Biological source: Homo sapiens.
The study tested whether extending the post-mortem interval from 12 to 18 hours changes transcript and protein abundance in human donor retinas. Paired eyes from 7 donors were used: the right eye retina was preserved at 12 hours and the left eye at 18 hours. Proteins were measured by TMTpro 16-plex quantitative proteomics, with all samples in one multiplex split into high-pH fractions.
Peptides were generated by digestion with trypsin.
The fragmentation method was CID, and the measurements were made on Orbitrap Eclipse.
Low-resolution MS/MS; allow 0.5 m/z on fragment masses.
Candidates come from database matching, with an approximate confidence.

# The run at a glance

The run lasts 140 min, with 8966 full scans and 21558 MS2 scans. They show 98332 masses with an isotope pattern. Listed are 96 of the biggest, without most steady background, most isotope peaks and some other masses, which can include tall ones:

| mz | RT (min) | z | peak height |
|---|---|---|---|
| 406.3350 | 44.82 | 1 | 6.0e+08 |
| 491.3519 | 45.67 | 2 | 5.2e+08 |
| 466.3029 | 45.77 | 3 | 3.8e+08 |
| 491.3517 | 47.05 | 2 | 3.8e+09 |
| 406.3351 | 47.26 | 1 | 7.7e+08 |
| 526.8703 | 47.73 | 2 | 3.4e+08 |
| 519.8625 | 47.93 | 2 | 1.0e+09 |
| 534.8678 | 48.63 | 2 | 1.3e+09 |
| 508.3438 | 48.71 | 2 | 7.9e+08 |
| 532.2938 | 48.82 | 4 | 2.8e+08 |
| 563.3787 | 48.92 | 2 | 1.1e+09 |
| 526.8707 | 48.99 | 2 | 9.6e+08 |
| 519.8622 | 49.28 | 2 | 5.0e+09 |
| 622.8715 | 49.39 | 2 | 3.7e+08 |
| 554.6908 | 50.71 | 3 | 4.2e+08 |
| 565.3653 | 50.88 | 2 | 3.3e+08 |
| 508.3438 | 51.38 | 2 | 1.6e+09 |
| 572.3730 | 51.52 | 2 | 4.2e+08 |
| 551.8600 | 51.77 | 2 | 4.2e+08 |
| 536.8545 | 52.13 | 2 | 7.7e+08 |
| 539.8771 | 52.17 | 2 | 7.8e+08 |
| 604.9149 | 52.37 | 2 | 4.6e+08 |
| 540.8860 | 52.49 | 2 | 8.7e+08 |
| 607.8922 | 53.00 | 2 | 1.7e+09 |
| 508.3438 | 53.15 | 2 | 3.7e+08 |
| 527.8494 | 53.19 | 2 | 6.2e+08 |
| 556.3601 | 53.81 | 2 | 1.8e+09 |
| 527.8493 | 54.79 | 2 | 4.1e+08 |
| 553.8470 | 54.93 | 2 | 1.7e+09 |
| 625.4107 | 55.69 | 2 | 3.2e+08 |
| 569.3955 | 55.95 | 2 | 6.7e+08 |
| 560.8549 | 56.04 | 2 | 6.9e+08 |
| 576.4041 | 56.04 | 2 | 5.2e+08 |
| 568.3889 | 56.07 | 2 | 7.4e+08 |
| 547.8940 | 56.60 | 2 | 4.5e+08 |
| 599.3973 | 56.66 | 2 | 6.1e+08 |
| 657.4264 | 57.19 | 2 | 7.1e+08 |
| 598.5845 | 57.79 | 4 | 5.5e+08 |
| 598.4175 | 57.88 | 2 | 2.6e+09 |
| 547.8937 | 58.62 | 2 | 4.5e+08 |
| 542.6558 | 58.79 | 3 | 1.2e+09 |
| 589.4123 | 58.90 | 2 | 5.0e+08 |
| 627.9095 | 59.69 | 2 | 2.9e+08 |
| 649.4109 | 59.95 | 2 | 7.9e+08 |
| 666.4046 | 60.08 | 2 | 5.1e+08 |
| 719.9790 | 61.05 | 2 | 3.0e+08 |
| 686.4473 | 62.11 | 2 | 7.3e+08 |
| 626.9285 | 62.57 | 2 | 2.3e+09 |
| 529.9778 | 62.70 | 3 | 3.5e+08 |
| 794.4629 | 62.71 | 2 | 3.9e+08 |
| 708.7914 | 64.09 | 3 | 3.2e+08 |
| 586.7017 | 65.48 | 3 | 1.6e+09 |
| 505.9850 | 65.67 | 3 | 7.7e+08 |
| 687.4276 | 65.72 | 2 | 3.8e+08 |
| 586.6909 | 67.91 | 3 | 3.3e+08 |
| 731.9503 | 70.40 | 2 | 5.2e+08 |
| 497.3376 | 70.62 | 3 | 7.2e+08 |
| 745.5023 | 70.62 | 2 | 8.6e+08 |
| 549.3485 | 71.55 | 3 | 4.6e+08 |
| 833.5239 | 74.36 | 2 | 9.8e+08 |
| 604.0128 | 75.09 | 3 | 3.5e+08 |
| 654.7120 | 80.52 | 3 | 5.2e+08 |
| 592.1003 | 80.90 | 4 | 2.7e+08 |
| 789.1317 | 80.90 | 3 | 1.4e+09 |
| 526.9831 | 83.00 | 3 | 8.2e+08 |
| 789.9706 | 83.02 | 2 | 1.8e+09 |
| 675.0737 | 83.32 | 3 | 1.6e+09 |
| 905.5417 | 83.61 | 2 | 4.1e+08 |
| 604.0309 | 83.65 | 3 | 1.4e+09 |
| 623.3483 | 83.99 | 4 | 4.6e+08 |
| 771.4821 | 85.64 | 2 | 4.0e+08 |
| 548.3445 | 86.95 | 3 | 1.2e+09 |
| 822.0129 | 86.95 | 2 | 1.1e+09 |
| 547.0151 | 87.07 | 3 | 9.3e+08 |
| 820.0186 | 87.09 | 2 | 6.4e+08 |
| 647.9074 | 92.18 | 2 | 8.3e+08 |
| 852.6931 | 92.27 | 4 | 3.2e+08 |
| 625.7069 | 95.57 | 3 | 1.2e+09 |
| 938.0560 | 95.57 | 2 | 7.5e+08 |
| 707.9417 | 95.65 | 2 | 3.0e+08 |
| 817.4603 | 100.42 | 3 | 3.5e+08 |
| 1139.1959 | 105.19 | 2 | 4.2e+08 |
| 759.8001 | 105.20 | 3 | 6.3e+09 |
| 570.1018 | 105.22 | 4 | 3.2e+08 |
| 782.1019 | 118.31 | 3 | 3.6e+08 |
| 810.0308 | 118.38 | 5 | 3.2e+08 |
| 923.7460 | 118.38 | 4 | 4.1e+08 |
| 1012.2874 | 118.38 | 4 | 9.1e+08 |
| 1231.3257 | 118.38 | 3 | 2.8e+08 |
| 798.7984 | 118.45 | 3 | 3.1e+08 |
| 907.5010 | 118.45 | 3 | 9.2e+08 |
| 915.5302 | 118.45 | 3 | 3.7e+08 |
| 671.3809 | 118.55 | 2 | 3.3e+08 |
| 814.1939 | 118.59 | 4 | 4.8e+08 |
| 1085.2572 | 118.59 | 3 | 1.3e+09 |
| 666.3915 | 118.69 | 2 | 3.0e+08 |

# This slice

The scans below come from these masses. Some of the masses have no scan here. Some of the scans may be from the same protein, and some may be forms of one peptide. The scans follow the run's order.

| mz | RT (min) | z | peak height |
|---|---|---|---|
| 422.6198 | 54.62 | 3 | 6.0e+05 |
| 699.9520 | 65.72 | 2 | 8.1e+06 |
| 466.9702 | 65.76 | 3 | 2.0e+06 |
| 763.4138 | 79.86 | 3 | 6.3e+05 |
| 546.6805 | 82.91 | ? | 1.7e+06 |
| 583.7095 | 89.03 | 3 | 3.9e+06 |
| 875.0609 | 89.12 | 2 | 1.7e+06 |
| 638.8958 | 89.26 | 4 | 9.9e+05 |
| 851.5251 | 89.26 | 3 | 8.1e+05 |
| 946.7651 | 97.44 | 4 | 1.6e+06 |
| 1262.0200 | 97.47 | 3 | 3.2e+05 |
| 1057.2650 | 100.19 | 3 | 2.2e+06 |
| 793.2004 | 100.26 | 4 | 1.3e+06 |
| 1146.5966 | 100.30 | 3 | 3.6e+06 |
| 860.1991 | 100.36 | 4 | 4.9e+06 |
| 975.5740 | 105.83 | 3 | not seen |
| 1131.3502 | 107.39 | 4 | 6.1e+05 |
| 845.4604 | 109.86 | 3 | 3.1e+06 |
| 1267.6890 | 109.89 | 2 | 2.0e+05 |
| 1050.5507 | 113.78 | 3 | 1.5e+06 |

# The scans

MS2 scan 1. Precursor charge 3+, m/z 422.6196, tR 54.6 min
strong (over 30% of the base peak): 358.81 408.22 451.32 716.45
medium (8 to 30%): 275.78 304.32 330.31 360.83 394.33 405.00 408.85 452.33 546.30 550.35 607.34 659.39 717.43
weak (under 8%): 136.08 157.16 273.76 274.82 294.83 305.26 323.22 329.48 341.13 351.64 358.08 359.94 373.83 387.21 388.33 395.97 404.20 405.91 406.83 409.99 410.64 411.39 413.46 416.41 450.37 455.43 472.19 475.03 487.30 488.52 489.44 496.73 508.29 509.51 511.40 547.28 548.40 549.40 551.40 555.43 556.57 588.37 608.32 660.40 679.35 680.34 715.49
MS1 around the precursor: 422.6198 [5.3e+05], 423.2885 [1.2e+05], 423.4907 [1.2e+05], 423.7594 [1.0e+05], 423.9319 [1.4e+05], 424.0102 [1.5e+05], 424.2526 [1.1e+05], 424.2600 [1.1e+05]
Fragment matches: y2^2+ at 275.78; y3^2+ at 304.32; b4^2+ at 330.31; b5^2+ at 358.81; y4^2+ at 360.83; b6^2+ at 408.22; y1 at 451.32; y1 isotope at 452.33; b3 at 546.30; b3 isotope at 547.28; y2 at 550.35; y2 isotope at 551.40; y3 at 607.34; y3 isotope at 608.32; b4 at 659.39; b4 isotope at 660.40; b5 at 716.45; b5 isotope at 717.43
Proposed sequence: [+304.2071]-IGALGVK[+304.2071] (confident)
From: Uncharacterized protein KIAA1755 (KIAA1755, Q5JYT7)

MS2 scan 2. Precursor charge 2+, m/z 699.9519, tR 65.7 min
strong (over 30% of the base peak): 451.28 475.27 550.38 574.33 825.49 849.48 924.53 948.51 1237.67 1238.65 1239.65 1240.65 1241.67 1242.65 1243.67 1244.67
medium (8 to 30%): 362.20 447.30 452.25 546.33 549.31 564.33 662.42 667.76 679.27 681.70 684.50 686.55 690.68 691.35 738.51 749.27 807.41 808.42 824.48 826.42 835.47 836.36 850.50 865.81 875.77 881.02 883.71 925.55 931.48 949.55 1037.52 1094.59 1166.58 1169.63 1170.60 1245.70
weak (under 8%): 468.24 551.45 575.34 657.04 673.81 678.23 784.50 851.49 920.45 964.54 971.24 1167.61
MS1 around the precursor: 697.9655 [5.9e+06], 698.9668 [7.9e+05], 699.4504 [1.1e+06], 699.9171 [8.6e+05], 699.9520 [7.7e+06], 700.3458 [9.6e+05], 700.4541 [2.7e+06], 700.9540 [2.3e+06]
Fragment matches: b1 at 362.20; a2 at 447.30; y1 at 451.28; y1 isotope at 452.25; b2 at 475.27; a3 at 546.33; y2 at 550.38; y2 isotope at 551.45; b3 at 574.33; b3 isotope at 575.34; y4-NH3 at 808.42; y4 at 825.49; y4 isotope at 826.42; b5 at 849.48; b5 isotope at 850.50; a6 at 920.45; y5 at 924.53; y5 isotope at 925.55; b6-NH3 at 931.48; b6 at 948.51; b6 isotope at 949.55; y6 at 1037.52
Proposed sequence: [+304.2071]-GLVQFVK[+304.2071] (fairly confident)
From: Leucine-rich repeat, immunoglobulin-like domain and transmembrane domain-containing protein 2 (LRIT2, A6NDA9)

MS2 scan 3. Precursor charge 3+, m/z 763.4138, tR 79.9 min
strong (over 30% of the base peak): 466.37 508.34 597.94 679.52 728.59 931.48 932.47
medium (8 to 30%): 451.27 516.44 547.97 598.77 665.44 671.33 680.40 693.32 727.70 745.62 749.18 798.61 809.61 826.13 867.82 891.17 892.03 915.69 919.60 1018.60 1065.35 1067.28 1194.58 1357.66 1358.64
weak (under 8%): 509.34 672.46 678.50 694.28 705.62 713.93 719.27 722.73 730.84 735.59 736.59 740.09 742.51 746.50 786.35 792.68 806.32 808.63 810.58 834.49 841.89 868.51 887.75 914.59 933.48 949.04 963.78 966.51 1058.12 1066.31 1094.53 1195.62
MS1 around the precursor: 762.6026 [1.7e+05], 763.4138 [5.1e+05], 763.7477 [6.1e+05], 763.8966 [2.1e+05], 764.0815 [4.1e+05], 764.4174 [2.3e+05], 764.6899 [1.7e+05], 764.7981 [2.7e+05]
Fragment matches: y1 at 451.27; y5^2+ at 466.37; y2 at 508.34; y2 isotope at 509.34; b7^2+ at 516.44; y6^2+ at 547.97; b8^2+ at 597.94; y3 at 671.33; y3 isotope at 672.46; b9^2+ at 679.52; b4 or y8^2+ at 693.32; b10^2+ at 727.70; y10^2+ at 798.61; b11^2+ at 809.61; y4 at 834.49; b12^2+ at 891.17; b13^2+ at 919.60; y5 at 931.48; y5 isotope at 932.47; y13^2+ at 949.04; y6 at 1094.53; b8 at 1194.58; b8 isotope at 1195.62; b9 at 1357.66; b9 isotope at 1358.64
Proposed sequence: [+304.2071]-SPGFPLQYYPYYGK[+304.2071] (confident)
From: Sodium/potassium-transporting ATPase subunit beta-1 (ATP1B1, P05026)

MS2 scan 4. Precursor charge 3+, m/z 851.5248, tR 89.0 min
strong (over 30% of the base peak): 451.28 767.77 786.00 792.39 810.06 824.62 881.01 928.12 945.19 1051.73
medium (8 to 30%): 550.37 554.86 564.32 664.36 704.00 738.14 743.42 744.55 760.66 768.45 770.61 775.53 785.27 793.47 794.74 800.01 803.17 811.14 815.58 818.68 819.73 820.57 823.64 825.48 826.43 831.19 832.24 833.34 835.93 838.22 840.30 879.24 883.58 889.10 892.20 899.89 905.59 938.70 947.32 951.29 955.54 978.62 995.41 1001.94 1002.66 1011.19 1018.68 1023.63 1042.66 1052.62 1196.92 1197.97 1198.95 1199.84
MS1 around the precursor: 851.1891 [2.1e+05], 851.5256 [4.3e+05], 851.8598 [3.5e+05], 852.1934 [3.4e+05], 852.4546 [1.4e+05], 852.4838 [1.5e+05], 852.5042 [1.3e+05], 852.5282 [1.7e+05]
Fragment matches: y1 at 451.28; y2 at 550.37; b4^2+ at 554.86; y3 at 664.36; b7^2+ at 704.00; b8^2+ at 767.77; y4 at 792.39; y4 isotope at 793.47; b9^2+ at 824.62; b10^2+ at 881.01; y5 at 905.59; b11^2+ at 945.19; b12^2+ at 1001.94; y6 at 1018.68; b13^2+ at 1051.73
Proposed sequence: [+304.2071]-K[+304.2071]ELEGLQQLLQNVK[+304.2071] (confident)
From: Golgin subfamily A member 3 (GOLGA3, Q08378)

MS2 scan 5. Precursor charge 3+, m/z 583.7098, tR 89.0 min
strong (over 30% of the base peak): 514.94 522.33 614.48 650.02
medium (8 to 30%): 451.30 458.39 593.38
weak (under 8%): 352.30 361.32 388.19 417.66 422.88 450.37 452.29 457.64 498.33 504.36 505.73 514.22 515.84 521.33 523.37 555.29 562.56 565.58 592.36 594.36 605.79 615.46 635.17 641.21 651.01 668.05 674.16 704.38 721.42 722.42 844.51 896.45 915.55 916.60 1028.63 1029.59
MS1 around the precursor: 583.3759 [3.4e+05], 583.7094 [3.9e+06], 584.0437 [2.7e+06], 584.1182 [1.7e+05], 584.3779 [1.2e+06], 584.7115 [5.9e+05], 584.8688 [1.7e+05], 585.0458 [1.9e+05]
Fragment matches: y4^2+ at 361.32; b5^2+ at 422.88; y1 at 451.30; y1 isotope at 452.29; b6^2+ at 458.39; y2-H2O at 504.36; b7^2+ at 514.94; y2 at 522.33; y2 isotope at 523.37; y3 at 593.38; y3 isotope at 594.36; b9^2+ at 614.48; b10^2+ at 650.02; y4 at 721.42; y4 isotope at 722.42; b5 at 844.51; b6 at 915.55; b6 isotope at 916.60; b7 at 1028.63; b7 isotope at 1029.59
Proposed sequence: [+304.2071]-IILEAALQAAK[+304.2071] (confident)
From: Golgin subfamily A member 3 (GOLGA3, Q08378)

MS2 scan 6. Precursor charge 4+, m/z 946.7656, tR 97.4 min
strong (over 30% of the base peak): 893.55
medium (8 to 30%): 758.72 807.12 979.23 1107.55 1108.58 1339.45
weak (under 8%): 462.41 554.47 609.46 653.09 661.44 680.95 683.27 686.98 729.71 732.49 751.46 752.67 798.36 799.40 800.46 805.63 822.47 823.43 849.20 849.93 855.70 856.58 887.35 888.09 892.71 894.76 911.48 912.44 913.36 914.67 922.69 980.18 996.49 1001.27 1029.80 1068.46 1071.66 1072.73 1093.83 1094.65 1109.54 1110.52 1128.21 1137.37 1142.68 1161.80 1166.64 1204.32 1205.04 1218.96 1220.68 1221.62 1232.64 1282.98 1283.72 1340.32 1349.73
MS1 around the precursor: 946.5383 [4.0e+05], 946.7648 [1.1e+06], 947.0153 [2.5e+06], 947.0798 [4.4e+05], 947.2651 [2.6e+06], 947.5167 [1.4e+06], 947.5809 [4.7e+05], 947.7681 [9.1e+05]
Fragment matches: b3^2+ at 462.41; y9^2+ at 554.47; y6 at 798.36; y6 isotope at 799.40; b10^2+ at 805.63; y7-H2O at 893.55; y7 at 911.48; y7 isotope at 912.44; b12^2+ at 922.69; b13^2+ at 979.23; b14^2+ at 1029.80; y9 at 1107.55; y9 isotope at 1108.58; b16^2+ at 1137.37; y10 at 1220.68; y10 isotope at 1221.62; b18^2+ at 1282.98; b19^2+ at 1339.45
Proposed sequence: [+304.2071]-SVK[+304.2071]PTGSIC[+57.0215]ASFLTQSYQLPVLDTM[+15.9949]FLR (confident)
From: Soluble lamin-associated protein of 75 kDa (FAM169A, Q9Y6X4)

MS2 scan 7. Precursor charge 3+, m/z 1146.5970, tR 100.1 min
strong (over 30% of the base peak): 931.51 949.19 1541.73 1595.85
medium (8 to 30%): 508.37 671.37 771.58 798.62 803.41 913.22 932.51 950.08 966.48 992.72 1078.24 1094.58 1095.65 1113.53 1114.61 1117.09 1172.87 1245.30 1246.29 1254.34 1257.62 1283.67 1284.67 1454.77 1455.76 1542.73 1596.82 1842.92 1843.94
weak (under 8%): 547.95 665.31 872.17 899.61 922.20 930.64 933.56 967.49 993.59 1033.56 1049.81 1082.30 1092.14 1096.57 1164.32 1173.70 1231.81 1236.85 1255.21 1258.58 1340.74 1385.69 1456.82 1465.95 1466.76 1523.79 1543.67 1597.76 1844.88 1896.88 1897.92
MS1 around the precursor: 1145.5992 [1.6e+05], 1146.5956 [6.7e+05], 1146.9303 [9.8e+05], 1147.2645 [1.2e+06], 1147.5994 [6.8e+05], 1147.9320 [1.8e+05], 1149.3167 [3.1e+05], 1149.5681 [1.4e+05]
Compared with scan 3, the neutral mass is about 1149.55 Da heavier. The peaks in common include scan 3's y2, y3, y5, y6, y6^2+, y10^2+ and y13^2+. Shifted by that mass, divided by the ion's charge: scan 3's b8^2+ to 1172.87 (b19^2+ here), b9^2+ to 1254.34 (b20^2+ here), b12^2+ to 1465.95 (b23^2+ here).
Fragment matches: y2 at 508.37; y6^2+ at 547.95; y3 at 671.37; b12^2+ at 771.58; y10^2+ at 798.62; b5 at 803.41; y11^2+ at 872.17; b15-H2O^2+ at 913.22; b15^2+ at 922.20; y5 at 931.51; y5 isotope at 932.51; y13^2+ at 949.19; b6 at 966.48; b6 isotope at 967.49; y14^2+ at 992.72; y15^2+ at 1049.81; y16^2+ at 1078.24; y6 at 1094.58; y6 isotope at 1095.65; b7 at 1113.53; b7 isotope at 1114.61; b19^2+ at 1172.87; y19^2+ at 1236.85; b20-H2O^2+ at 1245.30; b20^2+ at 1254.34; y7 at 1257.62; y7 isotope at 1258.58; b9 at 1283.67; b9 isotope at 1284.67; b10 at 1340.74; y8 at 1385.69; b11 at 1454.77; b11 isotope at 1455.76; b23^2+ at 1465.95; b12-H2O at 1523.79; b12 at 1541.73; b12 isotope at 1542.73; y10 at 1595.85; y10 isotope at 1596.82; b15 at 1842.92; b15 isotope at 1843.94; y13 at 1896.88; y13 isotope at 1897.92
Proposed sequence: [+304.2071]-VGNVEYFGLGNSPGFPLQYYPYYGK[+304.2071] (confident)
From: Sodium/potassium-transporting ATPase subunit beta-1 (ATP1B1, P05026)

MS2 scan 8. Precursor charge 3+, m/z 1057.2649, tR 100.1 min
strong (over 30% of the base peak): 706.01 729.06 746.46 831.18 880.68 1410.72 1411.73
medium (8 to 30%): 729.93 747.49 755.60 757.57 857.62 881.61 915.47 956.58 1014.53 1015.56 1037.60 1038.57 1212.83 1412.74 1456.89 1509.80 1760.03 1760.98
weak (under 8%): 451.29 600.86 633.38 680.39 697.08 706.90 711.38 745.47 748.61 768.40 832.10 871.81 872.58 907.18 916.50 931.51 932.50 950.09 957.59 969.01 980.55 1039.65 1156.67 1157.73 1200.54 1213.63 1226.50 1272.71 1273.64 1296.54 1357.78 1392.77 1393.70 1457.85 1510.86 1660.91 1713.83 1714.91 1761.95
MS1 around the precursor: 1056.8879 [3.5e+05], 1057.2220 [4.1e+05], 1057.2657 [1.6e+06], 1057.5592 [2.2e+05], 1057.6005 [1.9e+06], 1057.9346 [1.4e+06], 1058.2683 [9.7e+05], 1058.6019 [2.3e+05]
Fragment matches: y1 at 451.29; y8^2+ at 600.86; b3 at 633.38; y3 at 680.39; y10^2+ at 706.01; b11^2+ at 729.06; b4 at 746.46; b4 isotope at 747.49; y11^2+ at 755.60; b12^2+ at 757.57; b13^2+ at 831.18; y13^2+ at 857.62; b14^2+ at 880.68; y14^2+ at 907.18; b6 at 956.58; b6 isotope at 957.59; y6 at 980.55; y7 at 1037.60; y7 isotope at 1038.57; b8 at 1156.67; b8 isotope at 1157.73; y8 at 1200.54; y20^2+ at 1212.83; b10 at 1357.78; y10-H2O at 1392.77; y10-NH3 at 1393.70; y10 at 1410.72; y10 isotope at 1411.73; b11 at 1456.89; b11 isotope at 1457.85; y11 at 1509.80; y11 isotope at 1510.86; b13 at 1660.91; y13 at 1713.83; y13 isotope at 1714.91; b14 at 1760.03; b14 isotope at 1760.98
Proposed sequence: [+304.2071]-NITIPISLSNVGFVPLYGGDQTQK[+304.2071] (confident)
From: Soluble lamin-associated protein of 75 kDa (FAM169A, Q9Y6X4)

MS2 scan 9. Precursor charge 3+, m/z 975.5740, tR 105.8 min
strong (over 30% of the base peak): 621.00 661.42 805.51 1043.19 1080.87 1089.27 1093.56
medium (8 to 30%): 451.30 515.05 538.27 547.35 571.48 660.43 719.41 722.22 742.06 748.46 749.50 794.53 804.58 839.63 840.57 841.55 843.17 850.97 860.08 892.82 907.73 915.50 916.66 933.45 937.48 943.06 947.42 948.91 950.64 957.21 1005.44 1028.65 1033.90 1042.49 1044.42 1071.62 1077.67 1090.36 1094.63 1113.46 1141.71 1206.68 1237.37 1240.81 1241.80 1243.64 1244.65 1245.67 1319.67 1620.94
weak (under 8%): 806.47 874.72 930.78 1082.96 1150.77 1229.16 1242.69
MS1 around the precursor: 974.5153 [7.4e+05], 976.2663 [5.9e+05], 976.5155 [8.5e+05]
Fragment matches: y1 at 451.30; y2 at 538.27; y7^2+ at 547.35; b9^2+ at 621.00; y9^2+ at 660.43; b4 at 719.41; b11^2+ at 722.22; y10^2+ at 742.06; y4 at 748.46; y4 isotope at 749.50; b12-H2O^2+ at 794.53; y5 at 805.51; y5 isotope at 806.47; y12^2+ at 843.17; b13-H2O^2+ at 850.97; b13^2+ at 860.08; y13^2+ at 892.82; b14-H2O^2+ at 907.73; b6 or y6-H2O at 915.50; b14^2+ at 916.66; y6 at 933.45; y14^2+ at 948.91; y15^2+ at 1005.44; b7 at 1028.65; b17^2+ at 1089.27; y7 at 1093.56; y7 isotope at 1094.63; b8 at 1141.71; y8 at 1206.68; b9 at 1240.81; b9 isotope at 1241.80; y9 at 1319.67
Proposed sequence: [+304.2071]-SITLPVILVN[+0.9840]SYLIC[+57.0215]QGPLSK[+304.2071] (fairly confident)
From: Leucine-rich repeat, immunoglobulin-like domain and transmembrane domain-containing protein 2 (LRIT2, A6NDA9)

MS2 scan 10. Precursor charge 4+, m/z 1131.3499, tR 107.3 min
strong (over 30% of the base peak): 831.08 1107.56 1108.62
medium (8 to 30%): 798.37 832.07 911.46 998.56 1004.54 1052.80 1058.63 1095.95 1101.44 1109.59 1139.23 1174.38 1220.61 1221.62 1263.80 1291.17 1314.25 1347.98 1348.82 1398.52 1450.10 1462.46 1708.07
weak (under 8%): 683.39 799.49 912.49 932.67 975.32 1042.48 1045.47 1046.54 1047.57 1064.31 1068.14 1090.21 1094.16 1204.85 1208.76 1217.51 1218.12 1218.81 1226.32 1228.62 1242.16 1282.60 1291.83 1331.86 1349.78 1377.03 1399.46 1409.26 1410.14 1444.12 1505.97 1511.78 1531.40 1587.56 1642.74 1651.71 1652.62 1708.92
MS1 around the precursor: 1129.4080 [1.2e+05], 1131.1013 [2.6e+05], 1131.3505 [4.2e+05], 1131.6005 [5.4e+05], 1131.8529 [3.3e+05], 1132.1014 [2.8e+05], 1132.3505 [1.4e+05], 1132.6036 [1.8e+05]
Fragment matches: y5 at 683.39; y6 at 798.37; y6 isotope at 799.49; b10^2+ at 831.08; y7 at 911.46; y7 isotope at 912.49; b7 at 1042.48; b15^2+ at 1058.63; y9 at 1107.56; y9 isotope at 1108.62; b17^2+ at 1174.38; y10 at 1220.61; y10 isotope at 1221.62; b9 at 1228.62; b19^2+ at 1291.17; b20^2+ at 1347.98; b21^2+ at 1398.52; b22^2+ at 1462.46; b23^2+ at 1505.97; y12 at 1511.78; b24^2+ at 1587.56; b26^2+ at 1708.07
Proposed sequence: [+304.2071]-GEAIGFYSVK[+304.2071]PTGSIC[+57.0215]ASFLTQSYQLPVLDTM[+15.9949]FLR with an M+1 precursor (confident)
From: Soluble lamin-associated protein of 75 kDa (FAM169A, Q9Y6X4)

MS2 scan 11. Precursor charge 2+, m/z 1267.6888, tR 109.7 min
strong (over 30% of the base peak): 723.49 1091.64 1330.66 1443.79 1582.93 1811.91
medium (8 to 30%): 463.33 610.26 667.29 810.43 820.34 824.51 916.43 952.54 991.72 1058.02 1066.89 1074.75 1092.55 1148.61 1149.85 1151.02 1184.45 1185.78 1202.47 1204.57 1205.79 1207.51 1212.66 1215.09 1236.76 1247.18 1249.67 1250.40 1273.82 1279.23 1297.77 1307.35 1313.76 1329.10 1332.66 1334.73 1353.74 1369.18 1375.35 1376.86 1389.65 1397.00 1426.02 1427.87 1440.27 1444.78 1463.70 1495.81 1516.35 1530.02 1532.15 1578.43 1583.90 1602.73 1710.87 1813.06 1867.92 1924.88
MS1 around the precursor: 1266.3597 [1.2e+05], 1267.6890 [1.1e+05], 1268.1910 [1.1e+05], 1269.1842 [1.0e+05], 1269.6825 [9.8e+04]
Fragment matches: b2 at 463.33; b3 at 610.26; y5 at 667.29; b4 at 723.49; b5 at 824.51; b6 at 952.54; y9 at 1091.64; y9 isotope at 1092.55; b8-H2O at 1184.45; b8-NH3 at 1185.78; b8 at 1202.47; y10 at 1204.57; b9-NH3 at 1313.76; b9 at 1330.66; y11 at 1332.66; b10 at 1443.79; b10 isotope at 1444.78; y12 at 1495.81; y13 at 1582.93; y13 isotope at 1583.90; y14 at 1710.87; y15 at 1811.91; y15 isotope at 1813.06; b14 at 1867.92; y16 at 1924.88
Proposed sequence: [+304.2071]-ASFLTQSYQLPVLDTMFLR (confident)
From: Soluble lamin-associated protein of 75 kDa (FAM169A, Q9Y6X4)

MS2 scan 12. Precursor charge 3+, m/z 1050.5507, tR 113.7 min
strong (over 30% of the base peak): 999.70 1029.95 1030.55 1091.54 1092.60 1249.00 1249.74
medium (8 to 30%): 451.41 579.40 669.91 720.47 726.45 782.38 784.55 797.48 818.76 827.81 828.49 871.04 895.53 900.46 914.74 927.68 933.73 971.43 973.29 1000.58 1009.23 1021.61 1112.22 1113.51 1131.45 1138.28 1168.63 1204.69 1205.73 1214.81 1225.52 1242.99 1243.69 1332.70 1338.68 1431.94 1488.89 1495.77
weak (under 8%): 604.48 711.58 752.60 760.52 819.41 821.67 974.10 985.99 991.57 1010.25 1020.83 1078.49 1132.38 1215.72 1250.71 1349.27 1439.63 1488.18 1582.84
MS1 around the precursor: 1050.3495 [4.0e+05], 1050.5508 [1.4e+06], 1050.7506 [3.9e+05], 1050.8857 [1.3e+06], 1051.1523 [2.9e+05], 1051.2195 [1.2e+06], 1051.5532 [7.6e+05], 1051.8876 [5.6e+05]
Compared with scan 11, the neutral mass is about 615.27 Da heavier. Shared peaks include that scan's y9, y10, y11, y12 and y13. Shifted by that mass: scan 11's b3 to 1225.52 (b9 here), b4 to 1338.68 (b10 here), b5 to 1439.63 (b11 here).
Fragment matches: b10^2+ at 669.91; b5 at 760.52; y6 at 782.38; b12^2+ at 784.55; b13^2+ at 827.81; y7 at 895.53; b14-H2O^2+ at 900.46; b7 at 991.57; b16^2+ at 1029.95; y9 at 1091.54; y9 isotope at 1092.60; y10 at 1204.69; y10 isotope at 1205.73; b9 at 1225.52; y11 at 1332.70; b10 at 1338.68; b22-H2O^2+ at 1349.27; b23^2+ at 1431.94; b11 at 1439.63; b24^2+ at 1488.18; y12 at 1495.77; y13 at 1582.84
Proposed sequence: [+304.2071]-PTGSIC[+57.0215]ASFLTQSYQLPVLDTMFLR (confident)
From: Soluble lamin-associated protein of 75 kDa (FAM169A, Q9Y6X4)

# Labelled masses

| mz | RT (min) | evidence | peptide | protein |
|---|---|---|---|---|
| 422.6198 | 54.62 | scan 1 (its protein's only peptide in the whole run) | [+304.2071]-IGALGVK[+304.2071] | KIAA1755 (rests on one peptide) |
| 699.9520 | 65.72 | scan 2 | [+304.2071]-GLVQFVK[+304.2071] | LRIT2 |
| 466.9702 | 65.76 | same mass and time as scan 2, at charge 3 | [+304.2071]-GLVQFVK[+304.2071] | LRIT2 |
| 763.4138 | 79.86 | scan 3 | [+304.2071]-SPGFPLQYYPYYGK[+304.2071] | ATP1B1 |
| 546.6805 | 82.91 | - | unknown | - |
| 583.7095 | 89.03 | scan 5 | [+304.2071]-IILEAALQAAK[+304.2071] | GOLGA3 |
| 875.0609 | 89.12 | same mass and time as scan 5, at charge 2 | [+304.2071]-IILEAALQAAK[+304.2071] | GOLGA3 |
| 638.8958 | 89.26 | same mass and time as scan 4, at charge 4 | [+304.2071]-K[+304.2071]ELEGLQQLLQNVK[+304.2071] | GOLGA3 |
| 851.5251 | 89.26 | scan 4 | [+304.2071]-K[+304.2071]ELEGLQQLLQNVK[+304.2071] | GOLGA3 |
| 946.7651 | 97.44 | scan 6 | [+304.2071]-SVK[+304.2071]PTGSIC[+57.0215]ASFLTQSYQLPVLDTM[+15.9949]FLR | FAM169A |
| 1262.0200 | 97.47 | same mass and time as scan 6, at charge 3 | [+304.2071]-SVK[+304.2071]PTGSIC[+57.0215]ASFLTQSYQLPVLDTM[+15.9949]FLR | FAM169A |
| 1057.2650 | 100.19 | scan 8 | [+304.2071]-NITIPISLSNVGFVPLYGGDQTQK[+304.2071] | FAM169A |
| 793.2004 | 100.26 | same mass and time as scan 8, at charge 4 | [+304.2071]-NITIPISLSNVGFVPLYGGDQTQK[+304.2071] | FAM169A |
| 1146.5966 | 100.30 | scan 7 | [+304.2071]-VGNVEYFGLGNSPGFPLQYYPYYGK[+304.2071] | ATP1B1 |
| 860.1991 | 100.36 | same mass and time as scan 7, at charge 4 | [+304.2071]-VGNVEYFGLGNSPGFPLQYYPYYGK[+304.2071] | ATP1B1 |
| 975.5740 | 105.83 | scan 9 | [+304.2071]-SITLPVILVN[+0.9840]SYLIC[+57.0215]QGPLSK[+304.2071] | LRIT2 |
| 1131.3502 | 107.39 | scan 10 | [+304.2071]-GEAIGFYSVK[+304.2071]PTGSIC[+57.0215]ASFLTQSYQLPVLDTM[+15.9949]FLR with an M+1 precursor | FAM169A |
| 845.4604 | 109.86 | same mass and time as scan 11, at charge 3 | [+304.2071]-ASFLTQSYQLPVLDTMFLR | FAM169A |
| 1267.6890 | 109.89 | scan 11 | [+304.2071]-ASFLTQSYQLPVLDTMFLR | FAM169A |
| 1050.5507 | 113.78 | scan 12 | [+304.2071]-PTGSIC[+57.0215]ASFLTQSYQLPVLDTMFLR | FAM169A |

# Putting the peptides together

- Scans 2 and 9: 2 peptides of Leucine-rich repeat, immunoglobulin-like domain and transmembrane domain-containing protein 2 (LRIT2, A6NDA9). These scans cover residues 210-237 of its 550 residues.
- Scans 3 and 7: 2 peptides of Sodium/potassium-transporting ATPase subunit beta-1 (ATP1B1, P05026). These scans cover residues 224-248 of its 303 residues.
- Scans 4 and 5: 2 peptides of Golgin subfamily A member 3 (GOLGA3, Q08378). These scans cover residues 776-786 and 1316-1329 of its 1498 residues.
- Scans 6, 8, 10, 11 and 12: 5 peptides of Soluble lamin-associated protein of 75 kDa (FAM169A, Q9Y6X4). These scans cover residues 42-65 and 152-186 of its 670 residues.